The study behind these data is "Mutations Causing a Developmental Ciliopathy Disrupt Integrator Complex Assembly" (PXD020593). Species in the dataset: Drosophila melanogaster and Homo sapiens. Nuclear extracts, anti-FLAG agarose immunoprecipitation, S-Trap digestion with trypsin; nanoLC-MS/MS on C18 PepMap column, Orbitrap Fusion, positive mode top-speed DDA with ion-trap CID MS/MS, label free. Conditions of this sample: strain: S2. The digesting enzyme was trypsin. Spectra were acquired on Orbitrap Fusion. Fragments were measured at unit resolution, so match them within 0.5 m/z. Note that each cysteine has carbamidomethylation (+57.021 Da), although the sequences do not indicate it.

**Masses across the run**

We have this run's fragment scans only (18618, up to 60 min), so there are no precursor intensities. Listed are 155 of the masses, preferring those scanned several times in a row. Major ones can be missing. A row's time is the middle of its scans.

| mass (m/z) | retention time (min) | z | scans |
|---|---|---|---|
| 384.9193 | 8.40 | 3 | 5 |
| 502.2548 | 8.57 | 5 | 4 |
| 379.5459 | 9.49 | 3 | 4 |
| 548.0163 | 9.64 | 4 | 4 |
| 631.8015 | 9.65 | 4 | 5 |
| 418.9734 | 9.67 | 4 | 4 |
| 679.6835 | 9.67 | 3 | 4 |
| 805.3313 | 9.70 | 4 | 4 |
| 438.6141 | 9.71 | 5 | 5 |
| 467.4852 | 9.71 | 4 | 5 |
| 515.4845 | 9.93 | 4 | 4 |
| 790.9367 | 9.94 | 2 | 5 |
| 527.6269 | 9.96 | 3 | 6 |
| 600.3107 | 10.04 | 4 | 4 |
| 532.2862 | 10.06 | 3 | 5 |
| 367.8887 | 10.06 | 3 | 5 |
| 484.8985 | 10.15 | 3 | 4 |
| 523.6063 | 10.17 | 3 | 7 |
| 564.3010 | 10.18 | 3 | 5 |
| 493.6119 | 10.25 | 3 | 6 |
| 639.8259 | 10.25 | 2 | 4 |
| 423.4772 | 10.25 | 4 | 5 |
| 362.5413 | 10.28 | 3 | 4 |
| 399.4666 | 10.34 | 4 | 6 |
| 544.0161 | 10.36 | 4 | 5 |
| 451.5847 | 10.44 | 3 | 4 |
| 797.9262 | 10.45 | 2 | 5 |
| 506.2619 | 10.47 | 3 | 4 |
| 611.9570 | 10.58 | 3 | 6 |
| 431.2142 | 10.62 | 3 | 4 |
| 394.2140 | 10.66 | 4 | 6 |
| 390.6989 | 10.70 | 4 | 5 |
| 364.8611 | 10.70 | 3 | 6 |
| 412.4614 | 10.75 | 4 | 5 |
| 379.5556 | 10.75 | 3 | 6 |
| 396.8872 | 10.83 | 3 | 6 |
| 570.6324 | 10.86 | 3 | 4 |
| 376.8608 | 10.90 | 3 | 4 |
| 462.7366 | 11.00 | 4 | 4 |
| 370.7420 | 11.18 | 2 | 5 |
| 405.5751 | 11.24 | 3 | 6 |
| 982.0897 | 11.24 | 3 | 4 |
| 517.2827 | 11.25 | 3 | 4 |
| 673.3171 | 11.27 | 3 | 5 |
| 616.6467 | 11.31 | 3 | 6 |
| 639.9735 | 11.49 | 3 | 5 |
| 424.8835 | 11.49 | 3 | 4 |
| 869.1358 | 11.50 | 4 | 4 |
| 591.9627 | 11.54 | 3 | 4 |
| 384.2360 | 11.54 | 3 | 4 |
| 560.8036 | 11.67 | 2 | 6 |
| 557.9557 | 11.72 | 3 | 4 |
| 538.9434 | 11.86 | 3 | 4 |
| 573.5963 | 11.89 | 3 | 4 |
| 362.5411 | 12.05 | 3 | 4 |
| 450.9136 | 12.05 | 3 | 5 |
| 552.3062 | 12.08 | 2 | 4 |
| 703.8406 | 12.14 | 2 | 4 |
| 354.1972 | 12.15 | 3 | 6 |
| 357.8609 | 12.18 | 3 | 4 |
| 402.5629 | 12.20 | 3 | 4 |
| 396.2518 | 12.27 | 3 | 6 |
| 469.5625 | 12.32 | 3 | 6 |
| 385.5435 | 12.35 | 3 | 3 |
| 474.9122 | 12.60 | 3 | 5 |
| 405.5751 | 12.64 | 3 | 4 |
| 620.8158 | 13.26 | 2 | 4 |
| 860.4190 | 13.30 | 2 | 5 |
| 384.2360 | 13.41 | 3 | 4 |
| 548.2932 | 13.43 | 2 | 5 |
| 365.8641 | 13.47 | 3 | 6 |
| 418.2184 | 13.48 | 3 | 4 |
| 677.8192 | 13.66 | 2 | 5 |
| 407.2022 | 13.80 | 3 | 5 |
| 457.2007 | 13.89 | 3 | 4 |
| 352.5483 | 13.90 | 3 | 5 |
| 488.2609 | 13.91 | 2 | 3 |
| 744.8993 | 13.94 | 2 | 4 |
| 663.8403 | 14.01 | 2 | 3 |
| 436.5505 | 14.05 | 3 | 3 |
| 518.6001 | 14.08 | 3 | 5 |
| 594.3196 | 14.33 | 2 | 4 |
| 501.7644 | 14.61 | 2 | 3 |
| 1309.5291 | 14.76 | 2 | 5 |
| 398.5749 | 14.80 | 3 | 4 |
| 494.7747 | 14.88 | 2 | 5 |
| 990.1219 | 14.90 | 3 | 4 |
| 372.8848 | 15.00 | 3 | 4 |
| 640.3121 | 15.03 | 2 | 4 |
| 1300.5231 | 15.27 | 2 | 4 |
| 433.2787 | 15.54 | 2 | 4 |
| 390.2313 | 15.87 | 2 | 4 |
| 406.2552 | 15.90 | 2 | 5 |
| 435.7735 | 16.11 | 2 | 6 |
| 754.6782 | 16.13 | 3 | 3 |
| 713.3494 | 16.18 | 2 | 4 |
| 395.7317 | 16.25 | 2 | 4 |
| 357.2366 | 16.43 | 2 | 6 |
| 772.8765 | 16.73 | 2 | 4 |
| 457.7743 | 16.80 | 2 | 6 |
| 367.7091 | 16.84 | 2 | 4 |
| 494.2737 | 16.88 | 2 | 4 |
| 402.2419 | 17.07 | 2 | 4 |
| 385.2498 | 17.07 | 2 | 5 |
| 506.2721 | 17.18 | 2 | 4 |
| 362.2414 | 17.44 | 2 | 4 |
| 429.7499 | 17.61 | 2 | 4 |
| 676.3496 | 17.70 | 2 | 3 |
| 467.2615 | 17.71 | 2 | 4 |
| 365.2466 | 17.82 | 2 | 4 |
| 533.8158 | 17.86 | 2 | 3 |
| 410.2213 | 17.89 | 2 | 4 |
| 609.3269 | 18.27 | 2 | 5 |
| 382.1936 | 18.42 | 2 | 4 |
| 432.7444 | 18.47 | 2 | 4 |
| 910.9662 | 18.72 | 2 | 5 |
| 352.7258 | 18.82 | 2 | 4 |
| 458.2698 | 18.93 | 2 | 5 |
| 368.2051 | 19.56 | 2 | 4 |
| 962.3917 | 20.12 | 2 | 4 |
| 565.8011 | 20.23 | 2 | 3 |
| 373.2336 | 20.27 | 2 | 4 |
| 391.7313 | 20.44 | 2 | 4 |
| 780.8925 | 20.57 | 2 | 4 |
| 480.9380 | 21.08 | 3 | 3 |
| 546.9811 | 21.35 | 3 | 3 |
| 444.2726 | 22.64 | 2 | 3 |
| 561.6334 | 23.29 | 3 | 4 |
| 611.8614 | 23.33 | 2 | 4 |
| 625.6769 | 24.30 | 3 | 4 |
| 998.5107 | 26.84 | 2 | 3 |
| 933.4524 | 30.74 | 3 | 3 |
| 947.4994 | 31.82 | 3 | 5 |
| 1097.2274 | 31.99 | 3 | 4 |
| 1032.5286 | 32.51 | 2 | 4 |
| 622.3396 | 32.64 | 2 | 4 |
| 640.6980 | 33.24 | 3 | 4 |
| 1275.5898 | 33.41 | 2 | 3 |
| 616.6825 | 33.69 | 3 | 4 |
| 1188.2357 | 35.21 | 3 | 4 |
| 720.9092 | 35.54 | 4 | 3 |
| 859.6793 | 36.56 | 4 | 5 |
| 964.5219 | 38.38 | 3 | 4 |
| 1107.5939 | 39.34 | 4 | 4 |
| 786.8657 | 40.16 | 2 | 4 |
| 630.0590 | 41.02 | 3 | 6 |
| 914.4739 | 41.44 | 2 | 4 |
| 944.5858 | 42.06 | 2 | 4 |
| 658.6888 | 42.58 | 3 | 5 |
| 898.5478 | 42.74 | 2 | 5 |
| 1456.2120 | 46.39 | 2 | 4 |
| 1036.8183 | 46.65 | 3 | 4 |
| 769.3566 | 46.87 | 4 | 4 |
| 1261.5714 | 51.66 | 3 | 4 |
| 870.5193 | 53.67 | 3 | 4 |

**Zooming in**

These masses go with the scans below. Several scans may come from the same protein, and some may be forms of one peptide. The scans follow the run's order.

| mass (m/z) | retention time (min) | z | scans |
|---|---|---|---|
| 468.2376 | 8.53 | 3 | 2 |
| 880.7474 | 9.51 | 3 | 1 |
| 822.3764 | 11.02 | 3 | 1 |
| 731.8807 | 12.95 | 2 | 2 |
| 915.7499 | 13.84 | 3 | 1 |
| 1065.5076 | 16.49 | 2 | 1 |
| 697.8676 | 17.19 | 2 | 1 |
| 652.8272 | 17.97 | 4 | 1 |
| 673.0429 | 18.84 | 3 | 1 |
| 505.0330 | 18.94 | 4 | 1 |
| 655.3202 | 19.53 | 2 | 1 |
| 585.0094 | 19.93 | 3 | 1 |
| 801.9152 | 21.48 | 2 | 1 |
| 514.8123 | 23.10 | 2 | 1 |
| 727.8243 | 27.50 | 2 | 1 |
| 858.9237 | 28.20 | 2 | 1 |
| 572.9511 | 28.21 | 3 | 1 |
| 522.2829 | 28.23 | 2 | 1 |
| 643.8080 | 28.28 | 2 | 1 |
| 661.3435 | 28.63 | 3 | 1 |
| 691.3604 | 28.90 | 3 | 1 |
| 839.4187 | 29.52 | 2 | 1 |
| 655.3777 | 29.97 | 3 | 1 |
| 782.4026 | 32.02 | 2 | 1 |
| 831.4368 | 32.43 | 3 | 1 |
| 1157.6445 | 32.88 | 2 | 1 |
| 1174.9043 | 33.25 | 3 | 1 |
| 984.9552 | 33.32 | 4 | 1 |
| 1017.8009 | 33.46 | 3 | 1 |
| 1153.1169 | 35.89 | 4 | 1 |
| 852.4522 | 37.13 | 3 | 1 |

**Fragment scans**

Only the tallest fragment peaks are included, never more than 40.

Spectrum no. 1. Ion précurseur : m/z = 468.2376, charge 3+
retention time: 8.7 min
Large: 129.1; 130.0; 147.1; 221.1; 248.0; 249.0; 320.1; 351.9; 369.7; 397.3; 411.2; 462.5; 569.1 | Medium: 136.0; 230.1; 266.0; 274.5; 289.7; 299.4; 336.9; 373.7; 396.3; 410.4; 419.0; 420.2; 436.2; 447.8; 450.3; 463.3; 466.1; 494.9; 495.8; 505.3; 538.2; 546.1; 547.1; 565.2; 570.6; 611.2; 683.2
Identified fragments: 129.1 y1-H2O; 147.1 y1; 230.1 y2-H2O; 248.0 y2; 249.0 b2-NH3; 266.0 b2; 351.9 y6^2; 436.2 b4; 462.5 prec-H2O^3; 466.1 y4; 565.2 y5; 569.1 y10^2 or b10-H2O^2
First choice: QHAVQHHVSMTK
Probability: 0.99
Source protein: Relative of woc, isoform C (row, A0A0B4KER0)

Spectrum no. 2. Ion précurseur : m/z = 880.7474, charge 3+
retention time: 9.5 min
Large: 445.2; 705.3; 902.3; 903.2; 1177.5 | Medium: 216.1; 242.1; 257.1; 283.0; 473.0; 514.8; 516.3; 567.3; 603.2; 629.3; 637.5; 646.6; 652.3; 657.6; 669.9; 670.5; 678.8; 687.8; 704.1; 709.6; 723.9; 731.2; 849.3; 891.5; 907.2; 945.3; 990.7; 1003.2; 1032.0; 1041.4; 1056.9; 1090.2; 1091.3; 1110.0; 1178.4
Identified fragments: 216.1 y2-H2O; 242.1 b3-H2O; 445.2 y5; 516.3 y6; 603.2 y7; 687.8 b14-H2O^2; 704.1 y8; 902.3 y10; 903.2 y10 isotope; 1003.2 y11; 1177.5 y13; 1178.4 y13 isotope
First choice: ASTPSKDSNTSQSTASSTPTTSAGPGSK
Probability: 0.90
Source protein: NuA4 complex subunit EAF3 homolog (MRG15, Q9Y0I1)

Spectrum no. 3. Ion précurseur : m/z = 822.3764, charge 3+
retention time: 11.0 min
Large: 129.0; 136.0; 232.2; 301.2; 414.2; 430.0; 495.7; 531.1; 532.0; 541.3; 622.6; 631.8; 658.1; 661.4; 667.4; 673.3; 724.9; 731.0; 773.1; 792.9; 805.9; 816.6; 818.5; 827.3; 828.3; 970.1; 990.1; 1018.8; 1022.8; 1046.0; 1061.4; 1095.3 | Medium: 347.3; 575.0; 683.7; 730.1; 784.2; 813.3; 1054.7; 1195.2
Identified fragments: 136.0 Y immonium; 414.2 y8^2; 430.0 b3; 495.7 y9^2; 531.1 y5; 622.6 b11-H2O^2; 631.8 b11^2; 658.1 b12-H2O^2; 667.4 b12^2; 683.7 y13^2; 724.9 y21^3; 827.3 y8; 828.3 y8 isotope; 970.1 y19^2; 1018.8 y20^2; 1061.4 y10
First choice: EYHPHSSSSSYAAAYPAKPSN(deam)GR
Probability: 0.98
Source protein: QKR58E-1 (qkr58E-1, O44435)

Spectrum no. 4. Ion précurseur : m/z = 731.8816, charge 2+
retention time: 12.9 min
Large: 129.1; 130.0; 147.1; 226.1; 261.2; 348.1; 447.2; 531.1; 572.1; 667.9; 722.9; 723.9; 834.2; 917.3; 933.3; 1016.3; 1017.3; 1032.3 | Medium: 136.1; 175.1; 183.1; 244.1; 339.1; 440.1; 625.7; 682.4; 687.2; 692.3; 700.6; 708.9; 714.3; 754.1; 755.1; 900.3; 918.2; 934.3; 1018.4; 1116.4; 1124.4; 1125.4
Identified fragments: 129.1 y1-H2O; 136.1 Y immonium; 147.1 y1; 226.1 b2; 244.1 y2-NH3; 261.2 y2; 339.1 b3; 348.1 y3; 447.2 y4; 667.9 y12^2; 692.3 y6-NH3; 722.9 prec-H2O^2; 900.3 b8-NH3; 917.3 b8; 918.2 b8 isotope; 1016.3 b9; 1017.3 b9 isotope; 1124.4 y10
First choice: KPINDADYVVSNK
Probability: 0.99
Source protein: Relative of woc, isoform C (row, A0A0B4KER0)

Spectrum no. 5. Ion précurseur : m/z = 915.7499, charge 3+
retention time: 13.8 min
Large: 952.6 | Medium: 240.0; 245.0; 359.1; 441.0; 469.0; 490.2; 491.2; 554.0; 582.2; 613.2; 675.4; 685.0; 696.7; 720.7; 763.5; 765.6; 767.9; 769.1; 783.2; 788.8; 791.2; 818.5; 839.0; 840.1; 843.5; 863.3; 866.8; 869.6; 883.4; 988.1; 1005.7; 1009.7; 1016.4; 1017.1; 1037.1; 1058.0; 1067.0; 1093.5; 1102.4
Identified fragments: 245.0 b2; 359.1 y3; 613.2 b6; 788.8 y16^2; 791.2 b16^2; 952.6 y19^2; 988.1 y20^2; 1016.4 y21^2; 1058.0 y22-H2O^2; 1067.0 y22^2; 1093.5 y23-H2O^2; 1102.4 y23^2
First choice: DEEPAATGAPETPEADGGGHTTSHAALR
Probability: 0.90
Source protein: QKR58E-1 (qkr58E-1, O44435)

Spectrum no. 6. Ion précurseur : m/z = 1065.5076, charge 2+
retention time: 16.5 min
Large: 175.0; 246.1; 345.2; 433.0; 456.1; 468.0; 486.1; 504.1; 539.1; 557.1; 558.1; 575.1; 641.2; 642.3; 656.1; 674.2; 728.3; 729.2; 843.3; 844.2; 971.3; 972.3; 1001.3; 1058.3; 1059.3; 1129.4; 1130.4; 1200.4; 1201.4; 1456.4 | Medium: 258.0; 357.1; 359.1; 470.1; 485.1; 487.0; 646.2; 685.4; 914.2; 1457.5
Identified fragments: 175.0 y1; 246.1 y2; 345.2 y3; 433.0 b4; 456.1 y4-NH3; 486.1 b5-H2O; 504.1 b5; 557.1 b6-H2O; 575.1 b6; 641.2 y6; 642.3 y6 isotope; 646.2 a7; 656.1 b7-H2O; 674.2 b7; 728.3 y7; 729.2 y7 isotope; 843.3 y8; 844.2 y8 isotope; 914.2 y9; 971.3 y10; 972.3 y10 isotope; 1001.3 b11; 1058.3 y11; 1059.3 y11 isotope; 1129.4 y12; 1130.4 y12 isotope; 1200.4 y13; 1201.4 y13 isotope; 1456.4 y16; 1457.5 y16 isotope
First choice: TSEDAAVGAQAASGADSPAQVAR
Probability: 0.99
Source protein: RNA polymerase II-associated factor 1 homolog (atms, Q9VN55)

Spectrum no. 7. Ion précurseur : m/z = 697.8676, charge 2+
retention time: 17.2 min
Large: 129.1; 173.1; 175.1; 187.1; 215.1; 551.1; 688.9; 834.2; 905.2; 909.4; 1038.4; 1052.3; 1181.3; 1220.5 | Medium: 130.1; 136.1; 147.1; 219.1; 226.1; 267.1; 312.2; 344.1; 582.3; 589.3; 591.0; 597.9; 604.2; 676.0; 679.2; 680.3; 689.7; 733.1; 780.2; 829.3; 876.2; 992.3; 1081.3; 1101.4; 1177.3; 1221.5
Identified fragments: 136.1 Y immonium; 173.1 a2; 175.1 y1; 597.9 y9^2; 679.2 y5; 688.9 prec-H2O^2; 780.2 y6; 829.3 b7; 909.4 y7; 992.3 b8; 1038.4 y8; 1220.5 b10; 1221.5 b10 isotope
First choice: SLREETLYLDR
Probability: 0.99
Source protein: RNA polymerase II-associated factor 1 homolog (atms, Q9VN55)

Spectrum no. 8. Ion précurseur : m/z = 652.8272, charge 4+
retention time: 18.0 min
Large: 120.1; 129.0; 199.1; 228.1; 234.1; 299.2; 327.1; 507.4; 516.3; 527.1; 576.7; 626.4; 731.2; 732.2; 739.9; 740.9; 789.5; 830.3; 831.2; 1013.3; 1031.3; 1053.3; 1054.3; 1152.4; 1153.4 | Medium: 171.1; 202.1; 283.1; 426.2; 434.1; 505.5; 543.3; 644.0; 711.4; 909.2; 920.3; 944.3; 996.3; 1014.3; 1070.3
Identified fragments: 129.0 y1-H2O; 234.1 y2; 434.1 b3; 516.3 b9^2; 576.7 y11^2; 626.4 y12^2; 711.4 y14^2; 731.2 b6; 732.2 b6 isotope; 739.9 y15^2; 789.5 y16^2; 830.3 b7; 831.2 b7 isotope; 909.2 y8; 944.3 b8; 996.3 y9; 1013.3 b9-H2O; 1031.3 b9; 1053.3 y10; 1054.3 y10 isotope; 1152.4 y11; 1153.4 y11 isotope
First choice: NYRPAEVNSVGGLVVGSTDESKDSK
Probability: 0.99
Source protein: Relative of woc, isoform C (row, A0A0B4KER0)

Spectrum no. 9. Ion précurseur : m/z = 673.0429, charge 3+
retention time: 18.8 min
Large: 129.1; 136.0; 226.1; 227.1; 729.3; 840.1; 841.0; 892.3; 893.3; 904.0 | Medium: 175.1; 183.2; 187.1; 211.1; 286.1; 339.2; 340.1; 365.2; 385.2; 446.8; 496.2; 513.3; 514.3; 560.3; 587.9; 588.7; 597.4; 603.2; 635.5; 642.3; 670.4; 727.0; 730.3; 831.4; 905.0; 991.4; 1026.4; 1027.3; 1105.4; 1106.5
Identified fragments: 136.0 Y immonium; 175.1 y1; 183.2 a2; 211.1 b2; 339.2 b3; 340.1 b6^2; 365.2 y6^2; 385.2 y3; 446.8 y7^2; 513.3 y4; 514.3 y4 isotope; 560.3 y14^3; 603.2 y15^3; 635.5 y16^3; 642.3 y5; 670.4 y11^2; 727.0 y12^2; 729.3 y6; 730.3 y6 isotope; 840.1 y14^2; 892.3 y7; 893.3 y7 isotope; 904.0 y15^2; 991.4 y8; 1026.4 b9; 1027.3 b9 isotope; 1105.4 y9; 1106.5 y9 isotope
First choice: IPKPEIYANVYSEKPIR
Probability: 0.99
Source protein: QKR58E-1 (qkr58E-1, O44435)

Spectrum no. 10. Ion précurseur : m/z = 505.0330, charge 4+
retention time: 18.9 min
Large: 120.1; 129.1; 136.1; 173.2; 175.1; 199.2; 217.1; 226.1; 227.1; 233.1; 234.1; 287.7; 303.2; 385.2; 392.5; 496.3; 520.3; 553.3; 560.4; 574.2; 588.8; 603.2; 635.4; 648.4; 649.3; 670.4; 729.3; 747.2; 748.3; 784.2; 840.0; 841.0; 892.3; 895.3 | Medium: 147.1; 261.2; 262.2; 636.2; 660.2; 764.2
Same neutral mass as scan 9, in a different charge state and at about the same time. Shared peaks include scan 9's y3, y6, y7, y11^2, y14^2, y14^3, y15^3 and y16^3.
Identified fragments: 136.1 Y immonium; 175.1 y1; 385.2 y3; 496.3 y8^2; 553.3 y9^2; 560.4 y14^3; 588.8 y10^2; 603.2 y15^3; 635.4 y16^3; 660.2 b6-H2O; 670.4 y11^2; 729.3 y6; 840.0 y14^2; 892.3 y7
First choice: IPKPEIYANVYSEKPIR
Probability: 0.99
Source protein: QKR58E-1 (qkr58E-1, O44435)

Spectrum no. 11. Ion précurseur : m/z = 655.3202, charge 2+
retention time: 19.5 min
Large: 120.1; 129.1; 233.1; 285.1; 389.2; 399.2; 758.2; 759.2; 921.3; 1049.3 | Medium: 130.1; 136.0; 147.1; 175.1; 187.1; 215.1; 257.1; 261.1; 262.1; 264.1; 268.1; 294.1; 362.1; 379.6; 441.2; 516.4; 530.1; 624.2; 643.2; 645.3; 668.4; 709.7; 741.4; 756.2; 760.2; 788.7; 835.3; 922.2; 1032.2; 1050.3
Identified fragments: 136.0 Y immonium; 175.1 y1; 233.1 a2; 261.1 b2; 294.1 y2-H2O; 379.6 y6^2; 389.2 b3; 399.2 y3; 643.2 y5-H2O; 758.2 y6; 759.2 y6 isotope; 921.3 y7; 922.2 y7 isotope; 1049.3 y8; 1050.3 y8 isotope
First choice: FLQYPFDSHR
Probability: 0.99
Source protein: RNA polymerase II-associated factor 1 homolog (atms, Q9VN55)

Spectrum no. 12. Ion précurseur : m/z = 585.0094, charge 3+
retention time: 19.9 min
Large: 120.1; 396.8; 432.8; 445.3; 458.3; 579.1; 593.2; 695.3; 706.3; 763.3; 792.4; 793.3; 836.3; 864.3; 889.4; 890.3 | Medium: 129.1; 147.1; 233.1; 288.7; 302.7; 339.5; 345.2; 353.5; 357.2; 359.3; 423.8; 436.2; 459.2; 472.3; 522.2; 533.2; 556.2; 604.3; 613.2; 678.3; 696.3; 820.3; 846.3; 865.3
Identified fragments: 147.1 y1; 353.5 b7^2; 357.2 y3; 396.8 y7^2; 423.8 b9-H2O^2; 432.8 b9^2; 445.3 y8^2; 472.3 b10-H2O^2; 522.2 b5; 579.1 prec-H2O^3; 593.2 b6; 678.3 y6-NH3 or a7; 695.3 y6; 696.3 y6 isotope; 706.3 b7; 763.3 b8; 792.4 y7; 793.3 y7 isotope; 846.3 b9-H2O; 864.3 b9; 865.3 b9 isotope; 889.4 y8; 890.3 y8 isotope
First choice: GRPPNALGTPPPQLPIK
Probability: 0.99
Source protein: Relative of woc, isoform C (row, A0A0B4KER0)

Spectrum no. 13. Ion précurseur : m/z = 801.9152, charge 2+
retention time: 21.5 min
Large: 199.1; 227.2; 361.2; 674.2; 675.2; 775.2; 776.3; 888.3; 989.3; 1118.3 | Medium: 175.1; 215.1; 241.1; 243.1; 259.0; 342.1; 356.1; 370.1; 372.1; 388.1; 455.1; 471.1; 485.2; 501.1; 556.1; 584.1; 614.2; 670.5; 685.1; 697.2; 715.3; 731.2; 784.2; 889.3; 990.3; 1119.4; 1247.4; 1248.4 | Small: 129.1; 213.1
Identified fragments: 175.1 y1; 199.1 a2; 227.2 b2; 356.1 b3; 361.2 y3; 388.1 y7^2; 485.2 b4; 614.2 b5; 674.2 y6; 675.2 y6 isotope; 697.2 b6-H2O; 715.3 b6; 775.2 y7; 776.3 y7 isotope; 888.3 y8; 889.3 y8 isotope; 989.3 y9; 990.3 y9 isotope; 1118.3 y10; 1119.4 y10 isotope; 1247.4 y11; 1248.4 y11 isotope
First choice: LLEEETLTPTDSVR
Probability: 0.99
Source protein: RNA polymerase II-associated factor 1 homolog (atms, Q9VN55)

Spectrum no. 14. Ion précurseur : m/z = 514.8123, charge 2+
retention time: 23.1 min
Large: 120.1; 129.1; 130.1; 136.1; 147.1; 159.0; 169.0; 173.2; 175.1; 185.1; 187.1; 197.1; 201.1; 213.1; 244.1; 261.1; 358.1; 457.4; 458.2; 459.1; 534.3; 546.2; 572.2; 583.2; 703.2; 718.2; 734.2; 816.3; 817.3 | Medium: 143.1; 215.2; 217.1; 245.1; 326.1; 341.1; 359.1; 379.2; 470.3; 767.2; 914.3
Identified fragments: 129.1 y1-H2O; 147.1 y1; 185.1 a2; 213.1 b2; 244.1 y2-NH3; 261.1 y2; 326.1 b3; 341.1 y3-NH3; 358.1 y3; 359.1 y3 isotope; 459.1 y4; 572.2 y5; 703.2 y6; 816.3 y7
First choice: LVLMLTPNK
Probability: 0.99
Source protein: Relative of woc, isoform C (row, A0A0B4KER0)

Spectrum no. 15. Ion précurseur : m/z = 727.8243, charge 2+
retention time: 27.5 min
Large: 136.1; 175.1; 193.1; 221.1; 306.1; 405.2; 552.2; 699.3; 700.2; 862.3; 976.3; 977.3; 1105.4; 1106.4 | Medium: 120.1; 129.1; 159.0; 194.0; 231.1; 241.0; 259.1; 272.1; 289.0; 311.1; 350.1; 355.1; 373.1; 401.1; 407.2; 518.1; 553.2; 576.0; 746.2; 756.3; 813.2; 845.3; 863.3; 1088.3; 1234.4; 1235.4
Identified fragments: 120.1 F immonium; 136.1 Y immonium; 175.1 y1; 193.1 a2; 221.1 b2; 289.0 y2-NH3; 306.1 y2; 350.1 b3; 405.2 y3; 552.2 y4; 576.0 b5-NH3; 699.3 y5; 700.2 y5 isotope; 756.3 b6; 845.3 y6-NH3; 862.3 y6; 863.3 y6 isotope; 976.3 y7; 977.3 y7 isotope; 1088.3 y8-NH3; 1105.4 y8; 1106.4 y8 isotope; 1234.4 y9; 1235.4 y9 isotope
First choice: GYEENYFFVMR
Probability: 0.99
Source protein: RNA polymerase II-associated factor 1 homolog (atms, Q9VN55)

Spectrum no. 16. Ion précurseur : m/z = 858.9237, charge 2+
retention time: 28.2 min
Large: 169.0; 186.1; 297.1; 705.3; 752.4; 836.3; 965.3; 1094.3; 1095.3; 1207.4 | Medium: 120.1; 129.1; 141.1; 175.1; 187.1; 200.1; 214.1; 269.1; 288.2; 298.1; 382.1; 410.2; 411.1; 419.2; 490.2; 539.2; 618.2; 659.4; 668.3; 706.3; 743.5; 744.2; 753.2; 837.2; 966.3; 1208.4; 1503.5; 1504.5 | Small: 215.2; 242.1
Identified fragments: 175.1 y1; 186.1 a2; 214.1 b2; 288.2 y2; 382.1 b4; 419.2 y3; 490.2 y4; 618.2 y5; 659.4 y11-H2O^2; 668.3 y11^2; 705.3 y6; 706.3 y6 isotope; 743.5 y13-H2O^2; 752.4 b7 or y13^2; 836.3 y7; 837.2 y7 isotope; 965.3 y8; 966.3 y8 isotope; 1094.3 y9; 1095.3 y9 isotope; 1207.4 y10; 1208.4 y10 isotope; 1503.5 y13; 1504.5 y13 isotope
First choice: NVPAQLEEMSQAMIR
Probability: 0.99
Source protein: RNA polymerase II-associated factor 1 homolog (atms, Q9VN55)

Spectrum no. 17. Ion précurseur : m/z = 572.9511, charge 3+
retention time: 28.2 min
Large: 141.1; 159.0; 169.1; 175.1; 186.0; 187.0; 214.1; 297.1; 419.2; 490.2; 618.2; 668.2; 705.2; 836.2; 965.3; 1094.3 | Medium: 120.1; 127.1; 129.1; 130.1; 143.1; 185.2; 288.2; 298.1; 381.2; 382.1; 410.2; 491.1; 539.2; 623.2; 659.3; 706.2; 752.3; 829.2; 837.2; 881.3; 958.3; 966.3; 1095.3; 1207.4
Same neutral mass as scan 16, at another charge and at about the same time. Recurring here: that scan's y4, y5, y6, y7, y8, y9, y10 and y11^2.
Identified fragments: 175.1 y1; 186.0 a2; 214.1 b2; 288.2 y2; 419.2 y3; 490.2 y4; 491.1 y4 isotope; 539.2 y9-NH3^2 or y9-H2O^2; 618.2 y5; 623.2 b6; 659.3 y11-H2O^2; 668.2 y11^2; 705.2 y6; 706.2 y6 isotope; 752.3 b7 or y13^2; 836.2 y7; 837.2 y7 isotope; 881.3 b8; 965.3 y8; 966.3 y8 isotope; 1094.3 y9; 1095.3 y9 isotope; 1207.4 y10
First choice: NVPAQLEEMSQAMIR
Probability: 0.99
Source protein: RNA polymerase II-associated factor 1 homolog (atms, Q9VN55)

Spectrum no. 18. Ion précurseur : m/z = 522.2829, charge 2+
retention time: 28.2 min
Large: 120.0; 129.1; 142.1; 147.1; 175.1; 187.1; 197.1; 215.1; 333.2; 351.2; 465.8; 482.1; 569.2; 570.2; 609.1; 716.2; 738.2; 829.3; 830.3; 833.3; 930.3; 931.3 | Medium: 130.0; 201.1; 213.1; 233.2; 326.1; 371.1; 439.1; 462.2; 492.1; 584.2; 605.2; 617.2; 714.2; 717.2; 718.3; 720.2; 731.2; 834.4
Identified fragments: 120.0 F immonium; 129.1 y1-H2O; 147.1 y1; 187.1 a2; 197.1 b2-H2O; 215.1 b2; 333.2 y3-H2O; 351.2 y3; 465.8 y8^2; 482.1 y4; 569.2 y5; 716.2 y6; 717.2 y6 isotope; 829.3 y7; 830.3 y7 isotope; 930.3 y8; 931.3 y8 isotope
First choice: ITLFSMGFK
Probability: 0.99
Source protein: Relative of woc, isoform C (row, A0A0B4KER0)

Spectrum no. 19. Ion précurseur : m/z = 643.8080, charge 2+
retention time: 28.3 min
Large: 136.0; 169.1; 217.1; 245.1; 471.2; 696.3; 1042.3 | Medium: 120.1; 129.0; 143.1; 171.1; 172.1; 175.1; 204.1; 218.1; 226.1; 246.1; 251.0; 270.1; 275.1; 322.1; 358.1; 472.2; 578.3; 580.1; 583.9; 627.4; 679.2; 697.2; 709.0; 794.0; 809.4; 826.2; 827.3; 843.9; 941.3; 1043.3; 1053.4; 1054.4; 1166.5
Identified fragments: 120.1 F immonium; 175.1 y1; 217.1 a2; 245.1 b2; 322.1 y2; 471.2 y7^2; 578.3 y9-H2O^2; 580.1 y4; 679.2 y5; 809.4 y6-NH3; 826.2 y6; 827.3 y6 isotope; 941.3 y7; 1042.3 y8; 1043.3 y8 isotope
First choice: LMTDFVEEFR
Probability: 0.99
Source protein: Mediator of RNA polymerase II transcription subunit 23 (MED23, Q9W1X7)

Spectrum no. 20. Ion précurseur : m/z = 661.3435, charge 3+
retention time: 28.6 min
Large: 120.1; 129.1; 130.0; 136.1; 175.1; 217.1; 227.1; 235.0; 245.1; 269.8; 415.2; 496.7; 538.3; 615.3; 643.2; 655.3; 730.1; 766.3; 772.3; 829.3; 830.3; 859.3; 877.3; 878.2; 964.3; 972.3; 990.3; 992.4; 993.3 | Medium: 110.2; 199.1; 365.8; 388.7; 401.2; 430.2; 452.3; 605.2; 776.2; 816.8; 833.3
Identified fragments: 120.1 F immonium; 136.1 Y immonium; 175.1 y1; 217.1 b2-H2O or b4-H2O^2; 235.0 b2; 269.8 y4^2; 401.2 y3; 415.2 y7^2; 430.2 b8-H2O^2; 496.7 y8^2; 538.3 y4; 643.2 b6-H2O; 655.3 prec-H2O^3; 730.1 b7-H2O; 766.3 y13^2; 772.3 y6; 816.8 y14^2; 829.3 y7; 830.3 y7 isotope; 859.3 b8-H2O; 877.3 b8; 878.2 b8 isotope; 972.3 b9-H2O; 990.3 b9; 992.4 y8; 993.3 y8 isotope
First choice: HPDTPLSELYGSFHLLR
Probability: 0.99
Source protein: NuA4 complex subunit EAF3 homolog (MRG15, Q9Y0I1)

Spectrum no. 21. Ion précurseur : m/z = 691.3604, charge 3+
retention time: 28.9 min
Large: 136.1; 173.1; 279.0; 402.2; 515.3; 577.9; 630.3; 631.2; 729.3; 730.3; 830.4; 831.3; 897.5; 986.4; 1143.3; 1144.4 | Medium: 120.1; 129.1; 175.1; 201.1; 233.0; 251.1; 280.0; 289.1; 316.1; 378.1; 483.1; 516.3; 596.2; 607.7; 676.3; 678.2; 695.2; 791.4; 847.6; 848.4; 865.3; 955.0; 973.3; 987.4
Identified fragments: 136.1 Y immonium; 175.1 y1; 251.1 a2; 279.0 b2; 289.1 y2; 378.1 b3; 402.2 y3; 515.3 y4; 516.3 y4 isotope; 607.7 y11^2; 630.3 y5; 631.2 y5 isotope; 676.3 y12^2; 729.3 y6; 730.3 y6 isotope; 791.4 y14^2; 830.4 y7; 831.3 y7 isotope; 848.4 y15^2; 897.5 y16^2; 955.0 y17^2; 973.3 b8; 986.4 y9; 987.4 y9 isotope; 1143.3 b10; 1144.4 b10 isotope
First choice: YDVLTEHDLGVTVDLINR
Probability: 0.99
Source protein: RNA polymerase II-associated factor 1 homolog (atms, Q9VN55)

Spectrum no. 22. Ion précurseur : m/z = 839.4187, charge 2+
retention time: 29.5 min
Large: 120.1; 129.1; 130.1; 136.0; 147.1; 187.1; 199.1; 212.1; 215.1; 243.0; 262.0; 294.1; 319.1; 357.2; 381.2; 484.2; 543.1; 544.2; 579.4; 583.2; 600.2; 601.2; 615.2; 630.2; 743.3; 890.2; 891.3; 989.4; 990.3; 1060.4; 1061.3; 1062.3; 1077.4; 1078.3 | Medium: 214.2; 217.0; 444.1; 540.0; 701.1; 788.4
Identified fragments: 120.1 F immonium; 129.1 y1-H2O; 136.0 Y immonium; 147.1 y1; 215.1 a2; 243.0 b2; 294.1 y2; 381.2 y3; 543.1 b5-H2O; 544.2 y4; 615.2 y5; 743.3 y6; 788.4 b7; 890.2 y7; 891.3 y7 isotope; 989.4 y8; 990.3 y8 isotope
First choice: ELFNGQVFQAYSFK
Probability: 0.99
Source protein: Relative of woc, isoform C (row, A0A0B4KER0)

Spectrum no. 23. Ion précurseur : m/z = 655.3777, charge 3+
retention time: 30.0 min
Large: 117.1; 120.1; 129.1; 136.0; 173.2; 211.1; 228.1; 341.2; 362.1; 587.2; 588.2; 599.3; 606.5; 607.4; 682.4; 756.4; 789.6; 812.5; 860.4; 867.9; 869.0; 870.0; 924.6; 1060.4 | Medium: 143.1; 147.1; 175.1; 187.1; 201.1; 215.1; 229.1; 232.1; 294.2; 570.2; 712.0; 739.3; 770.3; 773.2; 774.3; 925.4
Identified fragments: 129.1 y1-H2O; 147.1 y1; 228.1 b2; 294.2 y5^2; 341.2 b3; 362.1 y3; 570.2 y5-NH3; 587.2 y5; 588.2 y5 isotope; 599.3 y11^2; 812.5 y15^2; 860.4 y8; 869.0 y16^2; 1060.4 y10
First choice: VQLLSLLHSLSSVPQTNK
Probability: 0.99
Source protein: Mediator of RNA polymerase II transcription subunit 23 (MED23, Q9W1X7)

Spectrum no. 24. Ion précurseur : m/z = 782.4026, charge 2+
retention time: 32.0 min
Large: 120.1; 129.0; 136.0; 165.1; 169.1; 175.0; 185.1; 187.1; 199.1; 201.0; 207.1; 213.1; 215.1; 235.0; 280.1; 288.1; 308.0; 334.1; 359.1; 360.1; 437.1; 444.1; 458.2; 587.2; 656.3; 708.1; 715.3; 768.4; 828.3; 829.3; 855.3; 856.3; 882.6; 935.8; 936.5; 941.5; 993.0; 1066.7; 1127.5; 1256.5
Identified fragments: 175.0 y1; 280.1 a2; 288.1 y2; 308.0 b2; 437.1 b3; 458.2 y4; 587.2 y5; 715.3 y6; 828.3 y7; 829.3 y7 isotope; 941.5 y8; 1127.5 y9; 1256.5 y10
First choice: FCEWLLQEGLLR
Probability: 0.99
Source protein: Relative of woc, isoform C (row, A0A0B4KER0)

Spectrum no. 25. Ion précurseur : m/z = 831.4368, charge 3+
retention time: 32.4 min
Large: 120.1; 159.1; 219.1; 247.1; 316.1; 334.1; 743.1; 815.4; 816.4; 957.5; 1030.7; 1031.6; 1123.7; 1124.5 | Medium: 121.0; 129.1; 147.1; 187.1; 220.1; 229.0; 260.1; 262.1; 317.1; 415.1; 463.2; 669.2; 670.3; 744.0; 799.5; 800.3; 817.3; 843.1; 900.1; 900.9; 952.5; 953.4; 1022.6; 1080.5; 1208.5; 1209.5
Identified fragments: 120.1 F immonium; 129.1 y1-H2O; 147.1 y1; 187.1 y3^2; 219.1 a2; 229.0 b2-H2O; 247.1 b2; 260.1 y2; 316.1 b3-H2O; 334.1 b3; 415.1 b4-H2O; 669.2 y12^2; 743.1 y13^2; 799.5 y14^2; 815.4 y7; 843.1 y15^2; 900.1 y16^2; 952.5 y8; 953.4 y8 isotope; 957.5 y17^2; 1030.7 y18^2; 1080.5 y9 or y19^2; 1123.7 y20^2
First choice: FVSVFNNSIFEGAQHPPTFLLK
Probability: 0.99
Source protein: Relative of woc, isoform C (row, A0A0B4KER0)

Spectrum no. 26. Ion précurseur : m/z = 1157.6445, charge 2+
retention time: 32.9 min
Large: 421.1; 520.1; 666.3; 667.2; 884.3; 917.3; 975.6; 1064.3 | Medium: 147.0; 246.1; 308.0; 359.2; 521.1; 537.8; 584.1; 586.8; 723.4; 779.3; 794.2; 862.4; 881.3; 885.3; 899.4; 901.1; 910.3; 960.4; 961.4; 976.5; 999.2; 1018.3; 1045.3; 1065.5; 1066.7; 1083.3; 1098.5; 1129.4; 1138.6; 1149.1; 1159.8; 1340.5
Identified fragments: 147.0 y1; 246.1 y2; 359.2 y3; 520.1 b4; 666.3 y6; 667.2 y6 isotope; 779.3 y7; 884.3 b7; 885.3 b7 isotope; 975.6 y9; 976.5 y9 isotope; 999.2 b8
First choice: NFEEVHQDLNIPVLPPLLVK
Probability: 0.90
Source protein: LD45860p (REG, Q9V3P3)

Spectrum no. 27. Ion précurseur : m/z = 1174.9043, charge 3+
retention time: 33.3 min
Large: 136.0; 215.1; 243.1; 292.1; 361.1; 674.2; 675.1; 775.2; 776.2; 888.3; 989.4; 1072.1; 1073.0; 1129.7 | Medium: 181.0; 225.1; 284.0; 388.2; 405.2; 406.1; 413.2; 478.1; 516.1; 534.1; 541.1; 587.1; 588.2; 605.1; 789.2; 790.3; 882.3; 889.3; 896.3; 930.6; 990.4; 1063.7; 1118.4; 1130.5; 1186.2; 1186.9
Compared with scan 13, this peptide measures about 1919.88 Da heavier. Shared peaks include scan 13's y3, y6, y7, y8, y9 and y10.
Identified fragments: 136.0 Y immonium; 181.0 y3^2; 215.1 a2; 243.1 b2; 361.1 y3; 388.2 y7^2 or b3-H2O; 516.1 b4-H2O; 534.1 b4; 587.1 b5-H2O; 605.1 b5; 674.2 y6; 675.1 y6 isotope; 775.2 y7; 776.2 y7 isotope; 789.2 b7-H2O; 888.3 y8; 889.3 y8 isotope; 930.6 y16^2; 989.4 y9; 990.4 y9 isotope; 1072.1 y19^2; 1118.4 y10; 1129.7 y20^2; 1186.2 y21^2
First choice: ELYQADSMTLLDPADEKLLEEETLTPTDSVR
Probability: 0.90
Source protein: RNA polymerase II-associated factor 1 homolog (atms, Q9VN55)

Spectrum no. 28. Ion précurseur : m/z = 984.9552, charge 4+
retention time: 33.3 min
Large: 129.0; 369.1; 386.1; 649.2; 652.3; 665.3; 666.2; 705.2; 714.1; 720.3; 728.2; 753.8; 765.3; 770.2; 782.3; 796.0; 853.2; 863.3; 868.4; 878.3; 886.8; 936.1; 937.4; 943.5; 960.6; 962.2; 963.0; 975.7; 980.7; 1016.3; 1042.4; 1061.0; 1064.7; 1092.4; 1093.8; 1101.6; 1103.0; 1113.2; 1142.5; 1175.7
Identified fragments: 720.3 y6; 796.0 b13^2; 943.5 b8; 980.7 y8; 1092.4 b19^2 or y19^2; 1142.5 b20^2
First choice: KEEDDLRGLEELYYGISDGTDEYHEIFPYSTPR
Probability: 0.90
Source protein: Relative of woc, isoform C (row, A0A0B4KER0)

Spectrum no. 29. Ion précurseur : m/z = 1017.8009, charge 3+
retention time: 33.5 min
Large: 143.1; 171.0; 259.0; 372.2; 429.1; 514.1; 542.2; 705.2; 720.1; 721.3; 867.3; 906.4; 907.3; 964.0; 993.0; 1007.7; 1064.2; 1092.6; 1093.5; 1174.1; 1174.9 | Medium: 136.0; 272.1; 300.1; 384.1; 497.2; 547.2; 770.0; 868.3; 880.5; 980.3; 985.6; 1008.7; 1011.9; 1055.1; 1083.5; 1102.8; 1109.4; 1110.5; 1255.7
Identified fragments: 136.0 Y immonium; 171.0 b2; 272.1 y2; 300.1 b3; 429.1 b4; 514.1 a5; 542.2 b5; 705.2 b6; 720.1 y6; 721.3 y6 isotope; 770.0 y12^2; 867.3 y7; 906.4 y15^2; 964.0 y16^2; 980.3 y8; 1007.7 y17^2; 1011.9 prec-H2O^3; 1064.2 y18^2; 1083.5 y19-H2O^2; 1092.6 y19^2; 1109.4 y9; 1174.1 y20^2; 1255.7 y21^2
First choice: GLEELYYGISDGTDEYHEIFPYSTPR
Probability: 0.99
Source protein: Relative of woc, isoform C (row, A0A0B4KER0)

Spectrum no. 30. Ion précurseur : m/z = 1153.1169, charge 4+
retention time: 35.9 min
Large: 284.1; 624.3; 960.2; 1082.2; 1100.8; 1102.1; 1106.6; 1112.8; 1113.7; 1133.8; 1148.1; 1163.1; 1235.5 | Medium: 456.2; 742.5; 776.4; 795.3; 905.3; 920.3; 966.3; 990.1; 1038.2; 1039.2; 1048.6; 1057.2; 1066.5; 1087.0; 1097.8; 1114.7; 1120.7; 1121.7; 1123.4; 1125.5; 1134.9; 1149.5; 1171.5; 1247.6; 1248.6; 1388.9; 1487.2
Identified fragments: no ion series assigned
First choice: unassigned

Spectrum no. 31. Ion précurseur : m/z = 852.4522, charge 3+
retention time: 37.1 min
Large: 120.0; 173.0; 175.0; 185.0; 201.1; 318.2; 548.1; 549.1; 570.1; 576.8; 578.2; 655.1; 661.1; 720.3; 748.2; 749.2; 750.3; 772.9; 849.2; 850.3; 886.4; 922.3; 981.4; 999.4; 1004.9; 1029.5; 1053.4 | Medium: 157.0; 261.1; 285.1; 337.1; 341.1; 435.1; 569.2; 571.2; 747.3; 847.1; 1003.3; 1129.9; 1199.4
Identified fragments: 120.0 F immonium; 157.0 a2; 185.0 b2; 576.8 b12-H2O^2; 655.1 b7; 720.3 b15-H2O^2; 886.4 y8; 922.3 b10; 981.4 y9-H2O; 999.4 y9; 1199.4 y11
First choice: SPN(deam)GGQIPAVTFSVTVLDSLTVHSK
Probability: 0.55
Source protein: Mediator of RNA polymerase II transcription subunit 23 (MED23, Q9W1X7), if the peptide is right

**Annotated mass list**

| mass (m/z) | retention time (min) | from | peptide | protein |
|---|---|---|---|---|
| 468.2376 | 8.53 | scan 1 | QHAVQHHVSMTK | row |
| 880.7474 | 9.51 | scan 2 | ASTPSKDSNTSQSTASSTPTTSAGPGSK | MRG15 |
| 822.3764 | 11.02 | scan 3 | EYHPHSSSSSYAAAYPAKPSN(deam)GR | qkr58E-1 |
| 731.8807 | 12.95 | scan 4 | KPINDADYVVSNK | row |
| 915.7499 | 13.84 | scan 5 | DEEPAATGAPETPEADGGGHTTSHAALR | qkr58E-1 |
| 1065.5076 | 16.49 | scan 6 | TSEDAAVGAQAASGADSPAQVAR | atms |
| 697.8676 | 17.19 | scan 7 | SLREETLYLDR | atms |
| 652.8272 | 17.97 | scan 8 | NYRPAEVNSVGGLVVGSTDESKDSK | row |
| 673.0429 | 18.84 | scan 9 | IPKPEIYANVYSEKPIR | qkr58E-1 |
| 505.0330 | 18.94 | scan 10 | IPKPEIYANVYSEKPIR | qkr58E-1 |
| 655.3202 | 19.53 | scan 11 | FLQYPFDSHR | atms |
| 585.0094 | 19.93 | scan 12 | GRPPNALGTPPPQLPIK | row |
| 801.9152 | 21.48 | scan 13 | LLEEETLTPTDSVR | atms |
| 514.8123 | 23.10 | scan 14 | LVLMLTPNK | row |
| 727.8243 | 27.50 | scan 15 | GYEENYFFVMR | atms |
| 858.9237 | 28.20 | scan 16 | NVPAQLEEMSQAMIR | atms |
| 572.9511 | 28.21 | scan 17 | NVPAQLEEMSQAMIR | atms |
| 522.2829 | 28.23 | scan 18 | ITLFSMGFK | row |
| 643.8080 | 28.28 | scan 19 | LMTDFVEEFR | MED23 |
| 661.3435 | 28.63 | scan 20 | HPDTPLSELYGSFHLLR | MRG15 |
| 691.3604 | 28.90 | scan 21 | YDVLTEHDLGVTVDLINR | atms |
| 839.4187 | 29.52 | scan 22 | ELFNGQVFQAYSFK | row |
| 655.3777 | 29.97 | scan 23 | VQLLSLLHSLSSVPQTNK | MED23 |
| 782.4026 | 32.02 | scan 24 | FCEWLLQEGLLR | row |
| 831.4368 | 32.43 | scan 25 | FVSVFNNSIFEGAQHPPTFLLK | row |
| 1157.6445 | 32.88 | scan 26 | NFEEVHQDLNIPVLPPLLVK | REG |
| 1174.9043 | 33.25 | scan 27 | ELYQADSMTLLDPADEKLLEEETLTPTDSVR | atms |
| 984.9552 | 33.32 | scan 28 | KEEDDLRGLEELYYGISDGTDEYHEIFPYSTPR | row |
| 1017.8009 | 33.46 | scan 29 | GLEELYYGISDGTDEYHEIFPYSTPR | row |
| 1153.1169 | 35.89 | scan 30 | unknown | - |
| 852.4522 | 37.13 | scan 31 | SPN(deam)GGQIPAVTFSVTVLDSLTVHSK (uncertain) | MED23, if the peptide is right |

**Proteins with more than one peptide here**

- Scans 1, 4, 8, 12, 14, 18, 22, 24, 25, 28 and 29: 11 peptides of Relative of woc, isoform C (row, A0A0B4KER0). These scans cover residues 53-66, 191-215, 259-279, 320-341, 474-482, 601-613, 631-647, 699-731 and 926-937 of its 1301 residues.
- Scans 2 and 20: 2 peptides of NuA4 complex subunit EAF3 homolog (MRG15, Q9Y0I1). These scans cover residues 118-145 and 350-366 of its 424 residues.
- Scans 3, 5, 9 and 10: 3 peptides of QKR58E-1 (qkr58E-1, O44435). These scans cover residues 22-49, 96-112 and 333-355 of its 396 residues.
- Scans 6, 7, 11, 13, 15, 16, 17, 21 and 27: 8 peptides of RNA polymerase II-associated factor 1 homolog (atms, Q9VN55). These scans cover residues 47-56, 71-119, 162-172, 233-247, 306-316 and 397-419 of its 538 residues.
- Scans 19 and 23: 2 peptides of Mediator of RNA polymerase II transcription subunit 23 (MED23, Q9W1X7). These scans cover residues 199-208 and 624-641 of its 1439 residues. Scan 31 may belong here too.